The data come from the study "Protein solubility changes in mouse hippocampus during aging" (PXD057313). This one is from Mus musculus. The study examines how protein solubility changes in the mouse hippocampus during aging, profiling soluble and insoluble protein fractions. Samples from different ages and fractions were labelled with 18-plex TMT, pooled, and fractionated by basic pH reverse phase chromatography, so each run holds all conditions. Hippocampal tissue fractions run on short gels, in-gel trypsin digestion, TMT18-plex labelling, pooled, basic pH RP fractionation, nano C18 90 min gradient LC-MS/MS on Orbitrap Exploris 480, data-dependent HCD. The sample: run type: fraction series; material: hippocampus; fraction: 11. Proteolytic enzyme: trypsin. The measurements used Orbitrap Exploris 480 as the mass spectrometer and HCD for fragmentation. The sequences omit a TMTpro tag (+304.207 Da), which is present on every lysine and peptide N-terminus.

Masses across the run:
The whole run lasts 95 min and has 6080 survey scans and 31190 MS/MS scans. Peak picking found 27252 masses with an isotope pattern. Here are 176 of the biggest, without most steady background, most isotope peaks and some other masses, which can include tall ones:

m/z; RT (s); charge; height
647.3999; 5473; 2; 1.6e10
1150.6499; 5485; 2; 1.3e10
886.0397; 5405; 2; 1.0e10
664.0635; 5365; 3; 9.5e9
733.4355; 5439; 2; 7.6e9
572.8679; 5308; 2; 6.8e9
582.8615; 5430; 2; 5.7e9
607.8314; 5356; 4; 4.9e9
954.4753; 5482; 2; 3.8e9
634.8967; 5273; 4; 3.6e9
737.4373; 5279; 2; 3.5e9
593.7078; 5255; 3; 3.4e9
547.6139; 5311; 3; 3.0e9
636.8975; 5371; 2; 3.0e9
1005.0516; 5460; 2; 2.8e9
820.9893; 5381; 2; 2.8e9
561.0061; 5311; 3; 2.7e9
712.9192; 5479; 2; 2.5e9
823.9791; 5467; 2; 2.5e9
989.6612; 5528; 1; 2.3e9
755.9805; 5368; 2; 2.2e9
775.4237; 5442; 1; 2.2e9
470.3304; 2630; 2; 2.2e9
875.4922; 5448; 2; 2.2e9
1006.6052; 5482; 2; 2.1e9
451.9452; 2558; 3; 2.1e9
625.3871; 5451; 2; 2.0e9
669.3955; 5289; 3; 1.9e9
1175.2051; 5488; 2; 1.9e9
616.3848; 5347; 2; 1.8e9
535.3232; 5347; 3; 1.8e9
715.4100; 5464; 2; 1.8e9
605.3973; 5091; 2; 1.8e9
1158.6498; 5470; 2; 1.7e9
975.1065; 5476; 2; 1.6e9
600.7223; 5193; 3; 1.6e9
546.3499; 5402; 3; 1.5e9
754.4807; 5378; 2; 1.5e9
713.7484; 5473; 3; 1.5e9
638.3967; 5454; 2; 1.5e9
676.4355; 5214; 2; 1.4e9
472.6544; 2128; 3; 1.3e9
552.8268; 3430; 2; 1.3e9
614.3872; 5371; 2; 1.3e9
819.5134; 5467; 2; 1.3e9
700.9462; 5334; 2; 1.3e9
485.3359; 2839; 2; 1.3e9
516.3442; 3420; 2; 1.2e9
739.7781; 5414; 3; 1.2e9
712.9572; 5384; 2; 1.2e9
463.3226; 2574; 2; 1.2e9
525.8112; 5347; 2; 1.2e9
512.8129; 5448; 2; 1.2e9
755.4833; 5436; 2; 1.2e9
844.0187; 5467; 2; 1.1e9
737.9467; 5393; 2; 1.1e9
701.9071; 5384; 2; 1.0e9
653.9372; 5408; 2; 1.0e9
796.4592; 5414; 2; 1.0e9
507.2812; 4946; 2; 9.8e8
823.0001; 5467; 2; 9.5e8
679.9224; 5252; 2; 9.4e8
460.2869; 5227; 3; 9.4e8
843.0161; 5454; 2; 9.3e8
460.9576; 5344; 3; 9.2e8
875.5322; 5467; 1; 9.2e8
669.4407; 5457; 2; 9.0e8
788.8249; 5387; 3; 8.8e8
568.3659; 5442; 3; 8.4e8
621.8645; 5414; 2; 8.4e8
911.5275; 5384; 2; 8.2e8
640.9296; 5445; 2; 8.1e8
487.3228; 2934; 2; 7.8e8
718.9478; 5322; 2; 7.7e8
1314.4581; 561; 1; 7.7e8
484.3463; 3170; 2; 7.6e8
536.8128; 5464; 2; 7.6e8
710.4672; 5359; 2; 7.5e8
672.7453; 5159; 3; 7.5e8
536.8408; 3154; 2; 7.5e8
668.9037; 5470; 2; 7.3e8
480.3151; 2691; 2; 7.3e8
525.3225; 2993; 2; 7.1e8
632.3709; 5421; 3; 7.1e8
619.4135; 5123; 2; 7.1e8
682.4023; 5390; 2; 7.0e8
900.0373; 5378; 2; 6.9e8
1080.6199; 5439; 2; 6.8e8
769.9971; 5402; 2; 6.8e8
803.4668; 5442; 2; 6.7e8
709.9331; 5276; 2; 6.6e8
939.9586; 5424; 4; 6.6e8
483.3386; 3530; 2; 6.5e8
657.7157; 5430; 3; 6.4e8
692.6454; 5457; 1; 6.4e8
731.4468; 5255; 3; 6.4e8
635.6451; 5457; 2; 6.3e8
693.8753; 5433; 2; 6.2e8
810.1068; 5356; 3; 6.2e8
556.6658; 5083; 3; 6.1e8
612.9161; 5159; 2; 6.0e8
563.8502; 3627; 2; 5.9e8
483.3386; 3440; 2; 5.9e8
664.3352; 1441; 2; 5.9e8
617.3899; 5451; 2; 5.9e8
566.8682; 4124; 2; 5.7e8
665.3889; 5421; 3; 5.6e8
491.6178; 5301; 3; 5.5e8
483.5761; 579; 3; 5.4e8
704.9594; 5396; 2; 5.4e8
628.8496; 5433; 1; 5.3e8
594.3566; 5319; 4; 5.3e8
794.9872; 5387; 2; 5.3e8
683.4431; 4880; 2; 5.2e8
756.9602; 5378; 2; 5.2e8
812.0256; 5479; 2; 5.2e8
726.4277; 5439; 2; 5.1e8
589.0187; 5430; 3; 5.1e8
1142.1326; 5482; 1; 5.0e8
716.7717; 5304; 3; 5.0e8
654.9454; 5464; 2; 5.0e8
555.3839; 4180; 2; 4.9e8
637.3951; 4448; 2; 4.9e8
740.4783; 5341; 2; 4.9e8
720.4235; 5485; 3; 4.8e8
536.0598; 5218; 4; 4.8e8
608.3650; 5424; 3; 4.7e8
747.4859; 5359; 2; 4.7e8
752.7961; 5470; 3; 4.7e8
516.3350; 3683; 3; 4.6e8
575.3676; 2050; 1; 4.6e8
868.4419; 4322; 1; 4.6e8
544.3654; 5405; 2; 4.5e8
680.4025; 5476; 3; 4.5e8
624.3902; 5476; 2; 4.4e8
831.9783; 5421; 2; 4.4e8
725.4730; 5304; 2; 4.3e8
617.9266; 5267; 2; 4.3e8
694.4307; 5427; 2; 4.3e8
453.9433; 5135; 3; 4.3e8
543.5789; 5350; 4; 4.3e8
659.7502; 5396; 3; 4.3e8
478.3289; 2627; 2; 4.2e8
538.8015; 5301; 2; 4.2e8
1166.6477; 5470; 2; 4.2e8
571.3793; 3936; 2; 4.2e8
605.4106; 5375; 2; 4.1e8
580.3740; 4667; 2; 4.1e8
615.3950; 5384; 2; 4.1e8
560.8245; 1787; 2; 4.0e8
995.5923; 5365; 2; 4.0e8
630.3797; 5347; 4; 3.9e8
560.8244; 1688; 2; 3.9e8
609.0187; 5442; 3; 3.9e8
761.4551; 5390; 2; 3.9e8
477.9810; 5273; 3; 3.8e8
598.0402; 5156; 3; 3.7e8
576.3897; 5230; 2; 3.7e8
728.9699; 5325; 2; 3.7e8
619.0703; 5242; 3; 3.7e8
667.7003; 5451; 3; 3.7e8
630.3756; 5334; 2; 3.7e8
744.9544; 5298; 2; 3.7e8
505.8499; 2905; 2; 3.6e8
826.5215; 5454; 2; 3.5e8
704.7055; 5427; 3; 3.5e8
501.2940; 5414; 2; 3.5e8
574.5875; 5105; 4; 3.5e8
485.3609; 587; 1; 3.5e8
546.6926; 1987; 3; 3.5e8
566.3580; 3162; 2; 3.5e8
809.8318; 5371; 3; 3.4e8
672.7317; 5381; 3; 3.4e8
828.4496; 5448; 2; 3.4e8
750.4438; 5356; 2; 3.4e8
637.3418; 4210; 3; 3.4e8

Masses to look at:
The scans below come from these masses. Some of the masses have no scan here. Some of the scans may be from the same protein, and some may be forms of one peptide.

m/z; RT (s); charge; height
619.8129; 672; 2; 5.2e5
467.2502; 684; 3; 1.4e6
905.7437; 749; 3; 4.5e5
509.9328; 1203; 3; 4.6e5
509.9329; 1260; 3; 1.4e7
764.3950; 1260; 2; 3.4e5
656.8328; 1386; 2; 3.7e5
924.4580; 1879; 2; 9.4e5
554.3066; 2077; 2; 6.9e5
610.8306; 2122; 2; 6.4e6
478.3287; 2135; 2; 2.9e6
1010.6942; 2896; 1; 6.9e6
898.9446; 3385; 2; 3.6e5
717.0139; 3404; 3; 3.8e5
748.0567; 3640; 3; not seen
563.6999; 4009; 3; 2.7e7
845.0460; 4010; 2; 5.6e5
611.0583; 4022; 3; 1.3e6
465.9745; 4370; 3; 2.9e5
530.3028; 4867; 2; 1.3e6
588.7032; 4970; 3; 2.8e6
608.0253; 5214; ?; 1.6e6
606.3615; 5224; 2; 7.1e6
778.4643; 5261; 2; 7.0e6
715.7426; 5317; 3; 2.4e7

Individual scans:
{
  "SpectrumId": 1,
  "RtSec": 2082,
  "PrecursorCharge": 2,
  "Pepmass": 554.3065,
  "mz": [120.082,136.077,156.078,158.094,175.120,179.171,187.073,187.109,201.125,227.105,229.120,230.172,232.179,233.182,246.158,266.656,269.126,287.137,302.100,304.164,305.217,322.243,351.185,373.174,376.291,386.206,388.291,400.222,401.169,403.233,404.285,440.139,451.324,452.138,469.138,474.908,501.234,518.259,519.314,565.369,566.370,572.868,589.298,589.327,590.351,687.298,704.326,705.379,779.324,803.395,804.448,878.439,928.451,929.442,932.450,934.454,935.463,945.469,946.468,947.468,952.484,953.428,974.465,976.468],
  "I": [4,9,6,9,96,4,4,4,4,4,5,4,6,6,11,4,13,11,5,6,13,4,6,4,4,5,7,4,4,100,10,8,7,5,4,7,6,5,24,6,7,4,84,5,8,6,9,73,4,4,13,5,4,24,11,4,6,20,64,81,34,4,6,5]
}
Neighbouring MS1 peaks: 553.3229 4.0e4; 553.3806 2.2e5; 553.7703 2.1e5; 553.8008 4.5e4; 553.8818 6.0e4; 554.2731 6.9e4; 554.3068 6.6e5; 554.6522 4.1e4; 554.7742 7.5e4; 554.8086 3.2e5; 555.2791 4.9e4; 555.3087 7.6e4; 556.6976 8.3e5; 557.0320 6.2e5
Putative peptide: VDADVER
Match confidence: 0.99
Alternative assignments: none found
Fragment ions: 158.094 = y1-NH3, 175.120 = y1, 187.073 = internal-DA, 201.125 = internal-VE-CO, 229.120 = internal-VE, 287.137 = y2-NH3, 302.100 = internal-DAD, 304.164 = y2, 305.217 = tag ion, 376.291 = a1, 386.206 = y3-NH3, 401.169 = internal-DADV, 403.233 = y3, 404.285 = b1, 501.234 = y4-NH3, 518.259 = y4, 519.314 = b2, 589.298 = y5, 590.351 = b3, 687.298 = y6-NH3, 704.326 = y6, 705.379 = b4, 804.448 = b5

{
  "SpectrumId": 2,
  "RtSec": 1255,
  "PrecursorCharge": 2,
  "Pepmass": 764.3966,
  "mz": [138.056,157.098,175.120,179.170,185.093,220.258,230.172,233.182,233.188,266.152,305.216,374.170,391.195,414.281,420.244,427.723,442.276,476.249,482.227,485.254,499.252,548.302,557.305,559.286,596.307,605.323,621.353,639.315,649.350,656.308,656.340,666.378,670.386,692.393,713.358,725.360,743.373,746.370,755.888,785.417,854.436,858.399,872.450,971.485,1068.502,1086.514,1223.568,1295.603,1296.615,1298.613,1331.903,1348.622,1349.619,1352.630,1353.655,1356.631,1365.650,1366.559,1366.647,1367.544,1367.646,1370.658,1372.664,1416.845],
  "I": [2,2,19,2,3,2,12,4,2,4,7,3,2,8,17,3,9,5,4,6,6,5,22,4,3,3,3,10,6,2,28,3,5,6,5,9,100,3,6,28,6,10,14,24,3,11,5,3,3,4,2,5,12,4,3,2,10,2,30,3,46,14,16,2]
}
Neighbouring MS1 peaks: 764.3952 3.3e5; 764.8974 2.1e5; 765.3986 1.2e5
Putative peptide: HDIDSPPASER
Match confidence: 0.99
Alternative assignments: none found
Fragment ions: 157.098 = internal-SP-CO, 175.120 = y1, 185.093 = internal-SP, 266.152 = internal-PPA, 305.216 = tag ion, 374.170 = y3-NH3, 391.195 = y3, 414.281 = a1, 427.723 = b5-H2O 2+, 442.276 = b1, 476.249 = b6-H2O 2+, 482.227 = internal-PPASE, 485.254 = b6 2+, 557.305 = b2, 559.286 = y5, 639.315 = y6-NH3, 656.340 = y6, 670.386 = b3, 725.360 = y7-H2O, 743.373 = y7, 755.888 = precursor-NH3 2+, 785.417 = b4, 854.436 = b5-H2O, 858.399 = y8, 872.450 = b5, 971.485 = y9, 1068.502 = y10-H2O, 1086.514 = y10

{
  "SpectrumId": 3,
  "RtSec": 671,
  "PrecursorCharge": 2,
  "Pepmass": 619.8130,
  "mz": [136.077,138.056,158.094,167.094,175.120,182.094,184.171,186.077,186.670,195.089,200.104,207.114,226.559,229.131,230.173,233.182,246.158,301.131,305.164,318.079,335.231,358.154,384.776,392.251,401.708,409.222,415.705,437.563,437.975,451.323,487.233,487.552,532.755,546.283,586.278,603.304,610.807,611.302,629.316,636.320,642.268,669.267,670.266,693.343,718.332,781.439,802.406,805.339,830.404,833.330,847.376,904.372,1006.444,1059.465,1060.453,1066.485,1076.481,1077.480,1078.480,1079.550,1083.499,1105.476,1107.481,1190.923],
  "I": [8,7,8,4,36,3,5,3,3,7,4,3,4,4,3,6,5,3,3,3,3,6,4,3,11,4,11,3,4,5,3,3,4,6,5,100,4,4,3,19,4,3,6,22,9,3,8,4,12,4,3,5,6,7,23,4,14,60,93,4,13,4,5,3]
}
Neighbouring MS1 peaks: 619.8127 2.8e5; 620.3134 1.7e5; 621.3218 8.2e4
Putative peptide: SEDGHYAR
Match confidence: 0.99
Alternative assignments: none found
Fragment ions: 136.077 = imm. Y, 158.094 = y1-NH3, 167.094 = internal-GH-CO, 175.120 = y1, 195.089 = internal-GH, 229.131 = y2-NH3, 246.158 = y2, 301.131 = internal-HY, 358.154 = internal-GHY, 392.251 = b1, 409.222 = y3, 415.705 = b5 2+, 532.755 = b7 2+, 546.283 = y4, 586.278 = y5-NH3, 603.304 = y5, 610.807 = precursor-H2O 2+, 611.302 = precursor-NH3 2+, 636.320 = b3, 693.343 = b4, 718.332 = y6, 802.406 = a5, 830.404 = b5, 847.376 = y7

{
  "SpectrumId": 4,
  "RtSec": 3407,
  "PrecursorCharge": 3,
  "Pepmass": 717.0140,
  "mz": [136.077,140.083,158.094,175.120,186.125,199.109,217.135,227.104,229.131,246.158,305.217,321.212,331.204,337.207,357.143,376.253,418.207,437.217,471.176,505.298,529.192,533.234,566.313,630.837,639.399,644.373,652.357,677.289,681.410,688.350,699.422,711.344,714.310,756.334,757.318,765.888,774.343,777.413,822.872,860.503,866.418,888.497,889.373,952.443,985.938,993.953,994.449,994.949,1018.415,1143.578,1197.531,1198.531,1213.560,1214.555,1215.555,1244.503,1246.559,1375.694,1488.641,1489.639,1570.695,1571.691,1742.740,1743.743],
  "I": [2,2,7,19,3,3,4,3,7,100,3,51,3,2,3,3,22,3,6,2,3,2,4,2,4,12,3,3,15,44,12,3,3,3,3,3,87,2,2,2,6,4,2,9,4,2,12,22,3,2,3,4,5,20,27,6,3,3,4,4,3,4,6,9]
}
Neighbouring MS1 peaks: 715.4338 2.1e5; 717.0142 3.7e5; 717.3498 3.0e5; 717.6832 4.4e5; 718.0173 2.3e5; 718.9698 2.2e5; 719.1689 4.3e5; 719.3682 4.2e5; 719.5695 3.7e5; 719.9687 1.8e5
Putative peptide: AERPFPEEDPGSDGDAR
Match confidence: 0.99
Alternative assignments: none found
Fragment ions: 158.094 = y1-NH3, 175.120 = y1, 199.109 = internal-PE-CO, 227.104 = internal-PE, 229.131 = y2-NH3, 246.158 = y2, 305.217 = tag ion, 331.204 = b3 2+, 357.143 = internal-DPGS, 376.253 = b1, 418.207 = y4, 471.176 = internal-PEED, 505.298 = b2, 529.192 = internal-PGSDGD, 533.234 = y5, 566.313 = b7 2+, 630.837 = b8 2+, 644.373 = b3-NH3, 677.289 = y7, 688.350 = b9 2+, 711.344 = precursor-NH3 3+, 756.334 = y8-H2O, 757.318 = y8-NH3, 774.343 = y8, 822.872 = y15 2+, 866.418 = b13 2+, 888.497 = b5-NH3, 889.373 = y9, 952.443 = b15 2+, 1018.415 = y10, 1244.503 = y12, 1375.694 = b9, 1488.641 = y14, 1489.639 = y14 iso1

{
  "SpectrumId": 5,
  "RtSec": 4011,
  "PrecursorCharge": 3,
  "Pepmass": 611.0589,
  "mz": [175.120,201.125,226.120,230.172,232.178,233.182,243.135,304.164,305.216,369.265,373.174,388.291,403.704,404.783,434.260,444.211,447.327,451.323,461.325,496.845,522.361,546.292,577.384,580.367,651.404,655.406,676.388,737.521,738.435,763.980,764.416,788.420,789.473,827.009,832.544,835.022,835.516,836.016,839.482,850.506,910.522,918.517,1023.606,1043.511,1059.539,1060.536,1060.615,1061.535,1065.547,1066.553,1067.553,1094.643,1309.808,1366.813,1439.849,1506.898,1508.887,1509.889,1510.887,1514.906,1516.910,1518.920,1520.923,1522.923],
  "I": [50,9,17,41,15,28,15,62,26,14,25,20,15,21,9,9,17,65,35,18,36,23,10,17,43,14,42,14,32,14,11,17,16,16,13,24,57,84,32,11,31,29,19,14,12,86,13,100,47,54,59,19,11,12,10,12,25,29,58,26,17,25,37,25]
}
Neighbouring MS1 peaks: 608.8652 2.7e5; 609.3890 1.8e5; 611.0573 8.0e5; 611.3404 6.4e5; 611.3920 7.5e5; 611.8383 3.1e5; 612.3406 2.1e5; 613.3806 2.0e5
Putative peptide: KALATSEAK
Match confidence: 0.99
Alternative assignments: none found
Fragment ions: 305.216 = tag ion, 369.265 = b1 2+, 404.783 = b2 2+, 451.323 = y1, 461.325 = b3 2+, 496.845 = b4 2+, 522.361 = y2, 651.404 = y3, 655.406 = b7 2+, 737.521 = b1, 738.435 = y4, 839.482 = y5, 910.522 = y6, 1023.606 = y7, 1094.643 = y8, 1309.808 = b7

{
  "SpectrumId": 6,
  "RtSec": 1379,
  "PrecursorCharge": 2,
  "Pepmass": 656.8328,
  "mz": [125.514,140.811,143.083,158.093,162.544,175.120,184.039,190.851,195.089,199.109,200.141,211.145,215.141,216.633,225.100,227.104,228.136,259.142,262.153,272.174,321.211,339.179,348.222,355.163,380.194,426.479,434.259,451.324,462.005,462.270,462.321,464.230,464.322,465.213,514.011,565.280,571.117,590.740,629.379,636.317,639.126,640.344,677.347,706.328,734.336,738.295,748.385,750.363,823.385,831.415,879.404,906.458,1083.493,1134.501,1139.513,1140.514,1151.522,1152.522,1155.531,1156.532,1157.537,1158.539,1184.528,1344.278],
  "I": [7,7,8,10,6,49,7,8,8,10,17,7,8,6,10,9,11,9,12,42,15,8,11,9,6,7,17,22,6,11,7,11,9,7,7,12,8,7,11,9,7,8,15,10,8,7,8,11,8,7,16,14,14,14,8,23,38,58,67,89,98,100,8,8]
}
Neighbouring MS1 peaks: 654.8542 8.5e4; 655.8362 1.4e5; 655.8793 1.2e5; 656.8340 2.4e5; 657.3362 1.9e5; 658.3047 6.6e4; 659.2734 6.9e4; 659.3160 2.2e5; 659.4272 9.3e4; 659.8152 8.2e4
Putative peptide: EENATGMTR
Match confidence: 0.99
Alternative assignments: none found
Fragment ions: 158.093 = y1-NH3, 175.120 = y1, 259.142 = y2-NH3, 434.259 = b1, 464.230 = y4, 565.280 = y5, 636.317 = y6, 677.347 = b3, 748.385 = b4, 750.363 = y7, 831.415 = b5-H2O, 879.404 = y8, 906.458 = b6

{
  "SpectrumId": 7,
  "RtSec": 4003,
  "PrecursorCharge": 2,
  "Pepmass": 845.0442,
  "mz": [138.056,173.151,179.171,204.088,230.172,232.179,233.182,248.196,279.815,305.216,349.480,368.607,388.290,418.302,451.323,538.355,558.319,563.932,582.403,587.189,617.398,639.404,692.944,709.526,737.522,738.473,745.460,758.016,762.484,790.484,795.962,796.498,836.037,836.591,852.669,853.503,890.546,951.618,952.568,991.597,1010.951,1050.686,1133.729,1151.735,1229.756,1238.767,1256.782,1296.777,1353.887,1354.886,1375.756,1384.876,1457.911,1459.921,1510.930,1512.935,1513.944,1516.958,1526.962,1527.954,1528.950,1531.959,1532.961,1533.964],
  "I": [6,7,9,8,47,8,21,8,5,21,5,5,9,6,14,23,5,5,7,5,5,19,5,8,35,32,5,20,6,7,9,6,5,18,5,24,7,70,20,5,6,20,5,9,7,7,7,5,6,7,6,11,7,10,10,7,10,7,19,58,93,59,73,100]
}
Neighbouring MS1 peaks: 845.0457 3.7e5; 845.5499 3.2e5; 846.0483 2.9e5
Putative peptide: KVDVTSK
Match confidence: 0.99
Alternative assignments: none found
Fragment ions: 305.216 = tag ion, 451.323 = y1, 538.355 = y2, 639.404 = y3, 709.526 = a1, 737.522 = b1, 738.473 = y4, 836.037 = precursor-H2O 2+, 836.591 = b2, 853.503 = y5, 951.618 = b3, 952.568 = y6, 1050.686 = b4, 1133.729 = b5-H2O, 1151.735 = b5, 1238.767 = b6

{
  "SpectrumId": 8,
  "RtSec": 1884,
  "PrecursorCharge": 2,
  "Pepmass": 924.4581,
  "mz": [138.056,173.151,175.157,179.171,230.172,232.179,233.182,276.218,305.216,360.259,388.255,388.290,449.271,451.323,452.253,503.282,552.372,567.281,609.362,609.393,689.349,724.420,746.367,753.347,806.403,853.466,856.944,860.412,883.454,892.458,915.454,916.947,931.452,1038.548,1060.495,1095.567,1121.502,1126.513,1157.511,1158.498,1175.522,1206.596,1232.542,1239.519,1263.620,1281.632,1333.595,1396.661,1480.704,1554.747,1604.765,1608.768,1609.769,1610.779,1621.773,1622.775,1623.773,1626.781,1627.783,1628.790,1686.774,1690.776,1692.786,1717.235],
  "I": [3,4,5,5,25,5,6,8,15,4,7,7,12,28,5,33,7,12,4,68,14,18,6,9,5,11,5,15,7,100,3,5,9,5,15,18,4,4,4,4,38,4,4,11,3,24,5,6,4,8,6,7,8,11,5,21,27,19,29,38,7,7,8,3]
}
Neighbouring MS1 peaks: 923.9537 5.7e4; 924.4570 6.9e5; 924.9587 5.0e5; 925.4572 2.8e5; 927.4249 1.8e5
Putative peptide: M[+15.9949]DGEGNAEDGTK
Match confidence: 0.99
Alternative assignments: none found
Fragment ions: 305.216 = tag ion, 451.323 = y1, 452.253 = b1, 503.282 = b2-CH4SO, 552.372 = y2, 567.281 = b2, 609.393 = y3, 689.349 = b4-CH4SO, 724.420 = y4, 746.367 = b5-CH4SO, 753.347 = b4, 853.466 = y5, 860.412 = b6-CH4SO, 892.458 = precursor-CH4SO 2+, 915.454 = precursor-H2O 2+, 931.452 = b7-CH4SO, 1038.548 = y7, 1060.495 = b8-CH4SO, 1095.567 = y8, 1175.522 = b9-CH4SO, 1206.596 = y9-H2O, 1232.542 = b10-CH4SO, 1239.519 = b9, 1263.620 = y10-H2O, 1281.632 = y10, 1333.595 = b11-CH4SO, 1396.661 = y11

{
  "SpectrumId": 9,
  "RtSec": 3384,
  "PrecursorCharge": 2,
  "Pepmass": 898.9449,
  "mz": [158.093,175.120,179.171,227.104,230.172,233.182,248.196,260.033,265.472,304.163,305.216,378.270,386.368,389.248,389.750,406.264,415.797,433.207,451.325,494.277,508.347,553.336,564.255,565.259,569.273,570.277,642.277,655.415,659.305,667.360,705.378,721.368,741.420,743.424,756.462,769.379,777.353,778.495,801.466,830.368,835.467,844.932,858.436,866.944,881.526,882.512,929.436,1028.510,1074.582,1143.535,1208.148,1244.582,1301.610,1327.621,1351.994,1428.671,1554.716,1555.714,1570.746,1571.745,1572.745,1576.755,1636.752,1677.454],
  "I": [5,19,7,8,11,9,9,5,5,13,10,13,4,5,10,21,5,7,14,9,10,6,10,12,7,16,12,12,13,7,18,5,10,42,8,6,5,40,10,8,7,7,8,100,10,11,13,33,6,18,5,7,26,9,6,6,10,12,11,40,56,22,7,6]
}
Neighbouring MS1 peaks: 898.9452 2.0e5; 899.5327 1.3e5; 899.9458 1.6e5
Putative peptide: TM[+15.9949]TDVVGNPEEER
Match confidence: 0.99
Alternative assignments: none found
Fragment ions: 158.093 = y1-NH3, 175.120 = y1, 304.163 = y2, 305.216 = tag ion, 378.270 = a1, 406.264 = b1, 433.207 = y3, 642.277 = y5-NH3, 659.305 = y5, 705.378 = b4-CH4SO, 769.379 = b4, 830.368 = y7, 866.944 = precursor-CH4SO 2+, 929.436 = y8, 1028.510 = y9, 1074.582 = b8-CH4SO, 1143.535 = y10, 1244.582 = y11, 1327.621 = y12-CH4SO

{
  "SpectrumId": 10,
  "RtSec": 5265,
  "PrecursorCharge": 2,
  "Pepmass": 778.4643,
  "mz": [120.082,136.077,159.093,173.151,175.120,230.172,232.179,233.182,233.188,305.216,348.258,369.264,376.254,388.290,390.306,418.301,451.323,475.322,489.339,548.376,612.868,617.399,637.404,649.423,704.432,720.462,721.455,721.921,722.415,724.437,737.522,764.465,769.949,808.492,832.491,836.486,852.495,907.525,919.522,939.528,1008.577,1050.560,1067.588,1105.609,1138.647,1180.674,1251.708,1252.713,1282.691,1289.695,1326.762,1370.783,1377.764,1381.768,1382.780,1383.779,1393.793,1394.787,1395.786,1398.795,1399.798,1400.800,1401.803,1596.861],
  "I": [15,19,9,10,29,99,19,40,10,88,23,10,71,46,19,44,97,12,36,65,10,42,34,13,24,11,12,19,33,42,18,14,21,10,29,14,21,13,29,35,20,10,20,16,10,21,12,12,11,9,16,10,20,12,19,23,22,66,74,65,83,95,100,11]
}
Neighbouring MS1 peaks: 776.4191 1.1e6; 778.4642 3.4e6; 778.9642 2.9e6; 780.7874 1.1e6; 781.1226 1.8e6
Putative peptide: ALQSQSWK
Match confidence: 0.99
Alternative assignments: none found
Fragment ions: 159.093 = imm. W, 305.216 = tag ion, 348.258 = a1, 376.254 = b1, 451.323 = y1, 489.339 = b2, 617.399 = b3, 637.404 = y2, 704.432 = b4, 724.437 = y3, 769.949 = precursor-NH3 2+, 832.491 = b5, 852.495 = y4, 919.522 = b6, 939.528 = y5, 1050.560 = y6-NH3, 1067.588 = y6, 1105.609 = b7, 1180.674 = y7

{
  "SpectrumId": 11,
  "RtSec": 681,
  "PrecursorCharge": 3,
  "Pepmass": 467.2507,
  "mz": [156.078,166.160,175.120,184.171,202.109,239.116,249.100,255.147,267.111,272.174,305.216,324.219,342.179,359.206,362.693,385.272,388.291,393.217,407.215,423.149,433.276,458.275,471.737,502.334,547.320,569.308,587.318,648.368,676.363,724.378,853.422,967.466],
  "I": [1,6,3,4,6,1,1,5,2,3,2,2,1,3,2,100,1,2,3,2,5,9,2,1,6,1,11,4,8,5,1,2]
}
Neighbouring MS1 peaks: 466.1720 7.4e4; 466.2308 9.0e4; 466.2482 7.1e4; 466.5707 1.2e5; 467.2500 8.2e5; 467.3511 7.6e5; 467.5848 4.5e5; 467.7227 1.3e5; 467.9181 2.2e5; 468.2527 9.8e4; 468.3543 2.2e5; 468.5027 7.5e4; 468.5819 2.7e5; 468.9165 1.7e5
Putative peptide: QNEHEVSPR
Match confidence: 0.99
Alternative assignments: none found
Fragment ions: 175.120 = y1, 255.147 = y2-NH3, 272.174 = y2, 305.216 = tag ion, 342.179 = y3-NH3, 359.206 = y3, 362.693 = y6 2+, 407.215 = b4 2+, 433.276 = b1, 458.275 = y4, 471.737 = b5 2+, 547.320 = b2, 569.308 = y5-H2O, 587.318 = y5, 648.368 = a3, 676.363 = b3, 724.378 = y6, 853.422 = y7, 967.466 = y8

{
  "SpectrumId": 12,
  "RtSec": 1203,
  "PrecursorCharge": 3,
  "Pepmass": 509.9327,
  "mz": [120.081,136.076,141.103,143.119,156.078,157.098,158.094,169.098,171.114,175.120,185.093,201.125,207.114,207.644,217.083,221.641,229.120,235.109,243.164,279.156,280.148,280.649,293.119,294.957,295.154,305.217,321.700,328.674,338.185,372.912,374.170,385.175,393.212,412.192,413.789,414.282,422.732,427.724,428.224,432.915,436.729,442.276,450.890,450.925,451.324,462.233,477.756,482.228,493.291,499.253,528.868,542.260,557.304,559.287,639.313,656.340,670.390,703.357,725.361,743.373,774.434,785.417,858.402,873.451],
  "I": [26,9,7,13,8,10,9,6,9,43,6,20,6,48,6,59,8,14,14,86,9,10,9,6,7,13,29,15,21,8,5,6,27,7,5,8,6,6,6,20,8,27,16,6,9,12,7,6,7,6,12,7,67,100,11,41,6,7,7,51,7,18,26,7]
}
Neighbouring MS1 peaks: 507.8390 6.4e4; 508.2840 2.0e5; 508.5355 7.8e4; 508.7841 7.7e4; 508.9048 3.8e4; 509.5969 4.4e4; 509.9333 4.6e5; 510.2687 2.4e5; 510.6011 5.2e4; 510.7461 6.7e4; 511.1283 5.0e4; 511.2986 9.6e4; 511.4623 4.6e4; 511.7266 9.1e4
The same neutral mass as scan 2, in a different charge state. The peaks in common include scan 2's b2, b3, b4, y1, y5, y6, y7 and y8.
Putative peptide: HDIDSPPASER
Match confidence: 0.99
Alternative assignments: none found
Fragment ions: 141.103 = internal-PA-CO, 157.098 = internal-SP-CO, 158.094 = y1-NH3, 169.098 = internal-PA, 175.120 = y1, 185.093 = internal-SP, 201.125 = internal-DI-CO, 217.083 = internal-SE, 221.641 = b1 2+, 229.120 = internal-DI, 279.156 = b2 2+, 280.148 = y5 2+, 305.217 = tag ion, 328.674 = y6 2+, 374.170 = y3-NH3, 385.175 = internal-PASE, 393.212 = b4 2+, 414.282 = a1, 427.724 = b5-H2O 2+, 436.729 = b5 2+, 442.276 = b1, 462.233 = y4, 482.228 = internal-PPASE, 542.260 = y5-NH3, 557.304 = b2, 559.287 = y5, 639.313 = y6-NH3, 656.340 = y6, 670.390 = b3, 725.361 = y7-H2O, 743.373 = y7, 785.417 = b4, 858.402 = y8

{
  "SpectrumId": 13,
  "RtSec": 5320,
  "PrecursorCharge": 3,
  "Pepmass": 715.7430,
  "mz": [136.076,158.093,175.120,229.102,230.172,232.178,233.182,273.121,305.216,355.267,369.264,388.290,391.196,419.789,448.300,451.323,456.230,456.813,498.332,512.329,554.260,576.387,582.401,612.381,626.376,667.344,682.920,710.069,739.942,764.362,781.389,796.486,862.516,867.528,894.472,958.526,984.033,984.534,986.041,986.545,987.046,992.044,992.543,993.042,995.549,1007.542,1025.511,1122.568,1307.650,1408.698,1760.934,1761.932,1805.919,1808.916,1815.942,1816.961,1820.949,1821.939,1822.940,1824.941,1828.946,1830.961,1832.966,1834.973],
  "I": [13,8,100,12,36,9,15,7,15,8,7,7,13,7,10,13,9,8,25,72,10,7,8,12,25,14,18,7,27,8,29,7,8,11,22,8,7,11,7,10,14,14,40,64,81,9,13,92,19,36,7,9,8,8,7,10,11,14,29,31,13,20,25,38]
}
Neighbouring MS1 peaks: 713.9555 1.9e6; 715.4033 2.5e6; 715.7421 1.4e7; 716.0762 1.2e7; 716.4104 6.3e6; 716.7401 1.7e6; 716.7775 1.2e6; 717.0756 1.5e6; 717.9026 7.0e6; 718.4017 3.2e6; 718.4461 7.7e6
Putative peptide: KTGQPMINLYTDR
Match confidence: 0.99
Alternative assignments: none found
Fragment ions: 136.076 = imm. Y, 158.093 = y1-NH3, 175.120 = y1, 229.102 = internal-PM, 273.121 = y2-NH3, 305.216 = tag ion, 369.264 = b1 2+, 391.196 = y3, 419.789 = b2 2+, 448.300 = b3 2+, 456.230 = internal-PMIN, 512.329 = b4 2+, 554.260 = y4, 626.376 = b6 2+, 667.344 = y5, 682.920 = b7 2+, 710.069 = precursor-NH3 3+, 739.942 = b8 2+, 764.362 = y6-NH3, 781.389 = y6, 796.486 = b9 2+, 894.472 = y7, 1025.511 = y8, 1122.568 = y9, 1307.650 = y11, 1408.698 = y12

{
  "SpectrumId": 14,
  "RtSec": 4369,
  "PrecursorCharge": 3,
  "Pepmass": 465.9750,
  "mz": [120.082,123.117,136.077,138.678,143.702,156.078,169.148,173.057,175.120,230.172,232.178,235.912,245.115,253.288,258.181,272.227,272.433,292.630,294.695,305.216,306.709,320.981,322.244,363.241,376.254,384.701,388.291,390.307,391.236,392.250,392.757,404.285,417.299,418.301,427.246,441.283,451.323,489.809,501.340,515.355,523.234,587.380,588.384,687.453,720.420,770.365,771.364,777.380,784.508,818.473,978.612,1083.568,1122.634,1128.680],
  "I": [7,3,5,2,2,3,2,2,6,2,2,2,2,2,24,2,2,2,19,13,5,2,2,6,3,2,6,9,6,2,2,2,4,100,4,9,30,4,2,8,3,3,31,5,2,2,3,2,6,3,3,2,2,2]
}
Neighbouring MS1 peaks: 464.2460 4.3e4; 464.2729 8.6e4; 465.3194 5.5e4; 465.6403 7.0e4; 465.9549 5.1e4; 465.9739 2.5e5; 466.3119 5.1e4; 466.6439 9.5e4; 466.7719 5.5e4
Putative peptide: LPPPVHK
Match confidence: 0.99
Alternative assignments: none found
Fragment ions: 294.695 = y2 2+, 305.216 = tag ion, 390.307 = a1, 391.236 = internal-PPPV, 392.757 = y4 2+, 418.301 = b1, 441.283 = y5 2+, 451.323 = y1, 489.809 = y6 2+, 515.355 = b2, 588.384 = y2, 687.453 = y3, 784.508 = y4, 978.612 = y6

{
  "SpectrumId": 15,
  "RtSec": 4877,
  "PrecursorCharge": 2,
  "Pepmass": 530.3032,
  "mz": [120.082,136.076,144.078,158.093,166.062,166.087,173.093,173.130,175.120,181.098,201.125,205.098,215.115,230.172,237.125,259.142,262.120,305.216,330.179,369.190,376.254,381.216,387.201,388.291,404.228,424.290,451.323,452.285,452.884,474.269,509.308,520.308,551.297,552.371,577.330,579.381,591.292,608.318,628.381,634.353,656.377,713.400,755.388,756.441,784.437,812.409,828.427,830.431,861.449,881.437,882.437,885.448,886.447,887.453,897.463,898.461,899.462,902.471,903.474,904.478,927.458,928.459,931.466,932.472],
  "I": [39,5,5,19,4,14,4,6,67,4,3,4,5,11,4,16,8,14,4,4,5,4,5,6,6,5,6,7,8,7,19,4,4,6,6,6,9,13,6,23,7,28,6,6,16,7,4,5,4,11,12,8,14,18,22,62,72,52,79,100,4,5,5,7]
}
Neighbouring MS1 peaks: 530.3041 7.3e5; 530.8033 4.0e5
Putative peptide: FGFGATR
Match confidence: 0.99
Alternative assignments: none found
Fragment ions: 120.082 = imm. F, 158.093 = y1-NH3, 175.120 = y1, 259.142 = y2-NH3, 262.120 = internal-GFG, 305.216 = tag ion, 330.179 = y3-NH3, 387.201 = y4-NH3, 404.228 = y4, 424.290 = a1, 452.285 = b1, 509.308 = b2, 551.297 = y5, 591.292 = y6-NH3, 608.318 = y6, 628.381 = a3, 656.377 = b3, 713.400 = b4, 756.441 = a5, 784.437 = b5

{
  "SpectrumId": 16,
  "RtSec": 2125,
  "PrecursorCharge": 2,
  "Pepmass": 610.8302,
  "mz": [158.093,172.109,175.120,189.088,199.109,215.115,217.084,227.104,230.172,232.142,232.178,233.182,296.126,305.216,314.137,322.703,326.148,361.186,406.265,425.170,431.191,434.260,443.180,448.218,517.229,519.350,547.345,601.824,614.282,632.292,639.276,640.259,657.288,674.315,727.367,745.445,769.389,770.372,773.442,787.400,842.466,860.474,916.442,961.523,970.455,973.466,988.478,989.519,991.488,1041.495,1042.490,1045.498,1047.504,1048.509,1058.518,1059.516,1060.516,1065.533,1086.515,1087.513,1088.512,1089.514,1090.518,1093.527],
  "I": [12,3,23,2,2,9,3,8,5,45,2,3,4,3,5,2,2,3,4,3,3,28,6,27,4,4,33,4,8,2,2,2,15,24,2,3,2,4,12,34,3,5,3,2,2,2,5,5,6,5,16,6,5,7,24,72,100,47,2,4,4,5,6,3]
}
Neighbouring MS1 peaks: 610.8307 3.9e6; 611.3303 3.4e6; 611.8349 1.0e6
Putative peptide: ELPESEGR
Match confidence: 0.99
Alternative assignments: none found
Fragment ions: 158.093 = y1-NH3, 175.120 = y1, 189.088 = internal-ES-CO, 199.109 = internal-PE-CO, 215.115 = y2-NH3, 217.084 = internal-ES, 227.104 = internal-PE, 232.142 = y2, 296.126 = internal-PES-H2O, 305.216 = tag ion, 314.137 = internal-PES, 361.186 = y3, 406.265 = a1, 431.191 = y4-NH3, 434.260 = b1, 443.180 = internal-PESE, 448.218 = y4, 519.350 = a2, 547.345 = b2, 601.824 = precursor-H2O 2+, 657.288 = y6-NH3, 674.315 = y6, 745.445 = a4, 769.389 = y7-H2O, 770.372 = y7-NH3, 773.442 = b4, 787.400 = y7, 842.466 = b5-H2O, 860.474 = b5, 961.523 = a6, 989.519 = b6

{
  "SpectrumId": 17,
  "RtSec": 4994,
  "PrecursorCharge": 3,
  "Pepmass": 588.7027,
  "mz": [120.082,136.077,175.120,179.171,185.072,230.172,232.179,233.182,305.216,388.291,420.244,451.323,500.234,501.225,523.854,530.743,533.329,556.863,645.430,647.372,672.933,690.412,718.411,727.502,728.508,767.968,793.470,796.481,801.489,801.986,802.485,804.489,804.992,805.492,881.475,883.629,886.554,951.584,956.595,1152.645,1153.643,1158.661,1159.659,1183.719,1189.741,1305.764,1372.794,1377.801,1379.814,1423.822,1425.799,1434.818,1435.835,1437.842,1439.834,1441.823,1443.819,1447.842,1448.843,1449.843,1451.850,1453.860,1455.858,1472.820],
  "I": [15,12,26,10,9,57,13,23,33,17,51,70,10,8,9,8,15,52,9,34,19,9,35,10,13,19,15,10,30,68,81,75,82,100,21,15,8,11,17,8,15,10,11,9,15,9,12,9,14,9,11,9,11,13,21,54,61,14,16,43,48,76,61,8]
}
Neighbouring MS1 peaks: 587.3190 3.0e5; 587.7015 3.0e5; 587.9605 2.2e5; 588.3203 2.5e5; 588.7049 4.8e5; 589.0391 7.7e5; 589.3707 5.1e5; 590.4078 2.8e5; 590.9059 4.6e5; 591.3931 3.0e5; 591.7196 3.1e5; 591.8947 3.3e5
Putative peptide: DLNAYKK
Match confidence: 0.99
Alternative assignments: none found
Fragment ions: 136.077 = imm. Y, 305.216 = tag ion, 420.244 = b1, 451.323 = y1, 523.854 = y3 2+, 533.329 = b2, 647.372 = b3, 672.933 = y6 2+, 690.412 = a4, 718.411 = b4, 881.475 = b5, 883.629 = y2

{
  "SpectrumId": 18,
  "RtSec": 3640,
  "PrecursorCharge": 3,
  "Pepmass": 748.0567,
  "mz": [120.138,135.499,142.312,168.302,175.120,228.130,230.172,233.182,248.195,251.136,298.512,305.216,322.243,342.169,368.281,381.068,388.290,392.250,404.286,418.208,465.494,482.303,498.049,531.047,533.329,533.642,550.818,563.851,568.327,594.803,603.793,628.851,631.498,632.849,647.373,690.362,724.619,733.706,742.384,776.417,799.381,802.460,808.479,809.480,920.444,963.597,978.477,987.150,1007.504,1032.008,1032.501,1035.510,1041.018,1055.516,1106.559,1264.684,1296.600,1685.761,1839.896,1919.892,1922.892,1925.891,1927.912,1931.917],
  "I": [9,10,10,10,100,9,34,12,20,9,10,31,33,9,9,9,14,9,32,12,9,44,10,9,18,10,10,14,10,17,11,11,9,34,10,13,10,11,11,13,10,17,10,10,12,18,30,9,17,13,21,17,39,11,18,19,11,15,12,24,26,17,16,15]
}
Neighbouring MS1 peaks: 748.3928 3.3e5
Putative peptide: VENESDEGDKIQDR
Match confidence: 0.99
Alternative assignments: none found
Fragment ions: 175.120 = y1, 305.216 = tag ion, 404.286 = b1, 418.208 = y3, 482.303 = y5 2+, 533.329 = b2, 568.327 = y7 2+, 632.849 = y8 2+, 647.373 = b3, 690.362 = y9 2+, 742.384 = precursor-NH3 3+, 776.417 = b4, 963.597 = y5, 978.477 = b6, 1264.684 = y8

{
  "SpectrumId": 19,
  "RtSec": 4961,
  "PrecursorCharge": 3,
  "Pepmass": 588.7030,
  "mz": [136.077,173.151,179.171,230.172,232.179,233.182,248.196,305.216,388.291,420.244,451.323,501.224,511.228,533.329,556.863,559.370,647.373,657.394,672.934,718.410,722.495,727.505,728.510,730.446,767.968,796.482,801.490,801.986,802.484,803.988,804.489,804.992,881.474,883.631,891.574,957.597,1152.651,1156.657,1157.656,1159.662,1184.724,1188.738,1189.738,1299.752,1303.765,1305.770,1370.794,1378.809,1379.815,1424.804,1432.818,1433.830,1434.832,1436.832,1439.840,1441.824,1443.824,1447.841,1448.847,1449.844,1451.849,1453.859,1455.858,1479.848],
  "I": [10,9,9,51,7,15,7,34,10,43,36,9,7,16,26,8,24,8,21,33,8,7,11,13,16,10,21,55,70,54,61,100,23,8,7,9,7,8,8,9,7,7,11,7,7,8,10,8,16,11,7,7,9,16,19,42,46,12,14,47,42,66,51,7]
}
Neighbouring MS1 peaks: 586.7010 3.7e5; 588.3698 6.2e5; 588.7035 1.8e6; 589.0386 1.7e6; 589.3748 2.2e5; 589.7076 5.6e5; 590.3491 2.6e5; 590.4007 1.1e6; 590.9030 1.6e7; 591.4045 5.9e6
The same precursor as scan 17. Shared peaks include scan 17's b1, b2, b3, b4, b5, y1, y2 and y6 2+.
Putative peptide: DLNAYKK
Match confidence: 0.99
Alternative assignments: none found
Fragment ions: 136.077 = imm. Y, 305.216 = tag ion, 420.244 = b1, 451.323 = y1, 533.329 = b2, 559.370 = y4 2+, 647.373 = b3, 657.394 = b6 2+, 672.934 = y6 2+, 718.410 = b4, 881.474 = b5, 883.631 = y2

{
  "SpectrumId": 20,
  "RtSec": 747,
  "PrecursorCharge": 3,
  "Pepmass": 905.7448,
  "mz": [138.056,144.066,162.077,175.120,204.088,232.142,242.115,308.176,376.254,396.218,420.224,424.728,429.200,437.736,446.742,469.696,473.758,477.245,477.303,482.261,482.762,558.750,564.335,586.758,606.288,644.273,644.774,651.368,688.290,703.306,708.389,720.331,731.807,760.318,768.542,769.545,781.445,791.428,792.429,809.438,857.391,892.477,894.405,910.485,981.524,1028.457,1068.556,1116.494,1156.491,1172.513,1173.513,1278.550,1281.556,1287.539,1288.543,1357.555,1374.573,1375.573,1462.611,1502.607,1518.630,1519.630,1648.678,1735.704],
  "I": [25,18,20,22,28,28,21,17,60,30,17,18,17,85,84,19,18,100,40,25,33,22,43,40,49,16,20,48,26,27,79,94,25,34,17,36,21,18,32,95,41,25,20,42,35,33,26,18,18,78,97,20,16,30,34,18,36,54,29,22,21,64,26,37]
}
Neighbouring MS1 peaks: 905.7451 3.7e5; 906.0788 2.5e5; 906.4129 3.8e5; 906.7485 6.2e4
Putative peptide: ATSSGTTASEGSSDGSGNHNEGSTGR
Match confidence: 0.99
Alternative assignments: none found
Fragment ions: 175.120 = y1, 232.142 = y2, 376.254 = b1, 420.224 = y4, 429.200 = y8 2+, 477.245 = y5, 477.303 = b2, 564.335 = b3, 586.758 = y12 2+, 606.288 = y6, 644.273 = y13 2+, 644.774 = y13 2+ iso1, 651.368 = b4, 703.306 = y7-NH3, 708.389 = b5, 720.331 = y7, 781.445 = a6, 791.428 = b6-H2O, 809.438 = b6, 857.391 = y8, 892.477 = b7-H2O, 910.485 = b7, 981.524 = b8, 1028.457 = y10, 1068.556 = b9, 1172.513 = y12, 1173.513 = y12 iso1, 1287.539 = y13, 1288.543 = y13 iso1, 1357.555 = y14-NH3, 1374.573 = y14, 1375.573 = y14 iso1, 1518.630 = y16

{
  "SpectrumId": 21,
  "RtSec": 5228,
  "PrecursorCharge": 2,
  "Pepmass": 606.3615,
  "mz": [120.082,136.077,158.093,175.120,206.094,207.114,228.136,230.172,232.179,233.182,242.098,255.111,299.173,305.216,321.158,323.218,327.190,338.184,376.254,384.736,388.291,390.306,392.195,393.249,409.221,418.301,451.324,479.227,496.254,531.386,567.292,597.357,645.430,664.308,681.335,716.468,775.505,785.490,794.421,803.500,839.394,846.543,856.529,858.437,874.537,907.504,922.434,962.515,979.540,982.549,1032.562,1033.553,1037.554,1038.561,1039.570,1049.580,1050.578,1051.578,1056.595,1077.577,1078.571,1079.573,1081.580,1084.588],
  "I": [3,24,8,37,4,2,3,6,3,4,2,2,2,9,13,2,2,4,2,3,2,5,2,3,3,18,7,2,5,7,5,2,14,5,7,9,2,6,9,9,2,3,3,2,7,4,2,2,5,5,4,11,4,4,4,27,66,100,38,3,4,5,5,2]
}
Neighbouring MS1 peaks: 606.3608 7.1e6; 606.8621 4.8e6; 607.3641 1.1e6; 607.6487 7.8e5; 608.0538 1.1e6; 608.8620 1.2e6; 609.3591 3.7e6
Putative peptide: LLNASAYR
Match confidence: 0.99
Alternative assignments: none found
Fragment ions: 136.077 = imm. Y, 158.093 = y1-NH3, 175.120 = y1, 299.173 = internal-LNA, 305.216 = tag ion, 321.158 = y2-NH3, 338.184 = y2, 390.306 = a1, 392.195 = y3-NH3, 409.221 = y3, 418.301 = b1, 479.227 = y4-NH3, 496.254 = y4, 531.386 = b2, 567.292 = y5, 597.357 = precursor-H2O 2+, 645.430 = b3, 664.308 = y6-NH3, 681.335 = y6, 716.468 = b4, 775.505 = a5, 785.490 = b5-H2O, 794.421 = y7, 803.500 = b5, 846.543 = a6, 856.529 = b6-H2O, 874.537 = b6

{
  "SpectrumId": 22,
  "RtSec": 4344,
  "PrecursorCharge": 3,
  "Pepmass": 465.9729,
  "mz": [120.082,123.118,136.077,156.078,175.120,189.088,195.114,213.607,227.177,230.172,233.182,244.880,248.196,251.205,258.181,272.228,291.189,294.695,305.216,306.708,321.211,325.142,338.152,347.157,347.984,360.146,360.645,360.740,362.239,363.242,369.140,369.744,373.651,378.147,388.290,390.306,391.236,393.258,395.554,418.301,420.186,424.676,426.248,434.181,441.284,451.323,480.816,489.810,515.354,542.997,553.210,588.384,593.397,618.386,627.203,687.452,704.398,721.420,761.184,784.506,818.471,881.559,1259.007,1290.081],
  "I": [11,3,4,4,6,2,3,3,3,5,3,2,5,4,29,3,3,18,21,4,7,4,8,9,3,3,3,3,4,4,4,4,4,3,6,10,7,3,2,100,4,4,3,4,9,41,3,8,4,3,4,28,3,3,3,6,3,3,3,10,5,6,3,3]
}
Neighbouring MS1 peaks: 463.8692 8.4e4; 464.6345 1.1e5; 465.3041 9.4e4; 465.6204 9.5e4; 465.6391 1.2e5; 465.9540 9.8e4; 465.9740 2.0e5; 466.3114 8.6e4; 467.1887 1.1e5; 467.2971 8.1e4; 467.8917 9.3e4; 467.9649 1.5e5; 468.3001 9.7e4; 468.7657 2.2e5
Same precursor as scan 14 and at about the same time. The peaks in common include scan 14's b2, y1, y2, y2 2+, y3, y4, y5 2+ and y6 2+.
Putative peptide: LPPPVHK
Match confidence: 0.99
Alternative assignments: none found
Fragment ions: 195.114 = internal-PP, 294.695 = y2 2+, 305.216 = tag ion, 390.306 = a1, 391.236 = internal-PPPV, 418.301 = b1, 441.284 = y5 2+, 451.323 = y1, 489.810 = y6 2+, 515.354 = b2, 588.384 = y2, 687.452 = y3, 784.506 = y4, 881.559 = y5

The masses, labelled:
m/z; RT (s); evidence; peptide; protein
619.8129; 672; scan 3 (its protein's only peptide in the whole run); SEDGHYAR; Tmeff2 (rests on one peptide)
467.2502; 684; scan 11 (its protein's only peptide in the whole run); QNEHEVSPR; Palmd (rests on one peptide)
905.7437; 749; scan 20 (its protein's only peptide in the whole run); ATSSGTTASEGSSDGSGNHNEGSTGR; Tnrc6c (rests on one peptide)
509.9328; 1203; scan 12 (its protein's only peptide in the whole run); HDIDSPPASER; Frrs1l (rests on one peptide)
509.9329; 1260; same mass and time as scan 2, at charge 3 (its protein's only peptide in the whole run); HDIDSPPASER; Frrs1l (rests on one peptide)
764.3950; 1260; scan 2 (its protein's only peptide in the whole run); HDIDSPPASER; Frrs1l (rests on one peptide)
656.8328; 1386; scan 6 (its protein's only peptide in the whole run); EENATGMTR; Mapda (rests on one peptide)
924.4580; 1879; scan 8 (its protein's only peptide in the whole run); M[+15.9949]DGEGNAEDGTK; Scn2b (rests on one peptide)
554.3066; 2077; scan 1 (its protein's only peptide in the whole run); VDADVER; Fam110b (rests on one peptide)
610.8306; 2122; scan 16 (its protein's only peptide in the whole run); ELPESEGR; Sh2d5 (rests on one peptide)
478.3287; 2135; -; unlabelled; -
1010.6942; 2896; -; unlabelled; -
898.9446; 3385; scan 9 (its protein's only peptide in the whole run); TM[+15.9949]TDVVGNPEEER; Smarcd1 (rests on one peptide)
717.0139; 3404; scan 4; AERPFPEEDPGSDGDAR; Cntrob
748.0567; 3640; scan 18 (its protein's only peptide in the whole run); VENESDEGDKIQDR; Smarcc1 (rests on one peptide)
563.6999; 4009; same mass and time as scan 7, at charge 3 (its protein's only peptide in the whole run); KVDVTSK; Sh3gl1 (rests on one peptide)
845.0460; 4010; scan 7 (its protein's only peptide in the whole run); KVDVTSK; Sh3gl1 (rests on one peptide)
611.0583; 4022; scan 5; KALATSEAK; Git1
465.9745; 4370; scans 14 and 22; LPPPVHK; Cntrob
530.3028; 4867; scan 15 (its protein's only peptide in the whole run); FGFGATR; Dpy19l3 (rests on one peptide)
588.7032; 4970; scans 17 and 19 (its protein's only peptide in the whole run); DLNAYKK; Snx30 (rests on one peptide)
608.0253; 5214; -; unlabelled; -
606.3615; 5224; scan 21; LLNASAYR; Git1
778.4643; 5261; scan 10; ALQSQSWK; Ecpas
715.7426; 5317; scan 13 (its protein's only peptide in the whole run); KTGQPMINLYTDR; Fus (rests on one peptide)

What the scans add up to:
- Scans 4, 14 and 22: 2 peptides of Centrobin (Cntrob, Q8CB62). These scans cover residues 675-691 and 745-751 of its 887 residues.
- Scans 5 and 21: 2 peptides of ARF GTPase-activating protein GIT1 (Git1, Q68FF6). These scans cover residues 440-448 and 713-720 of its 770 residues.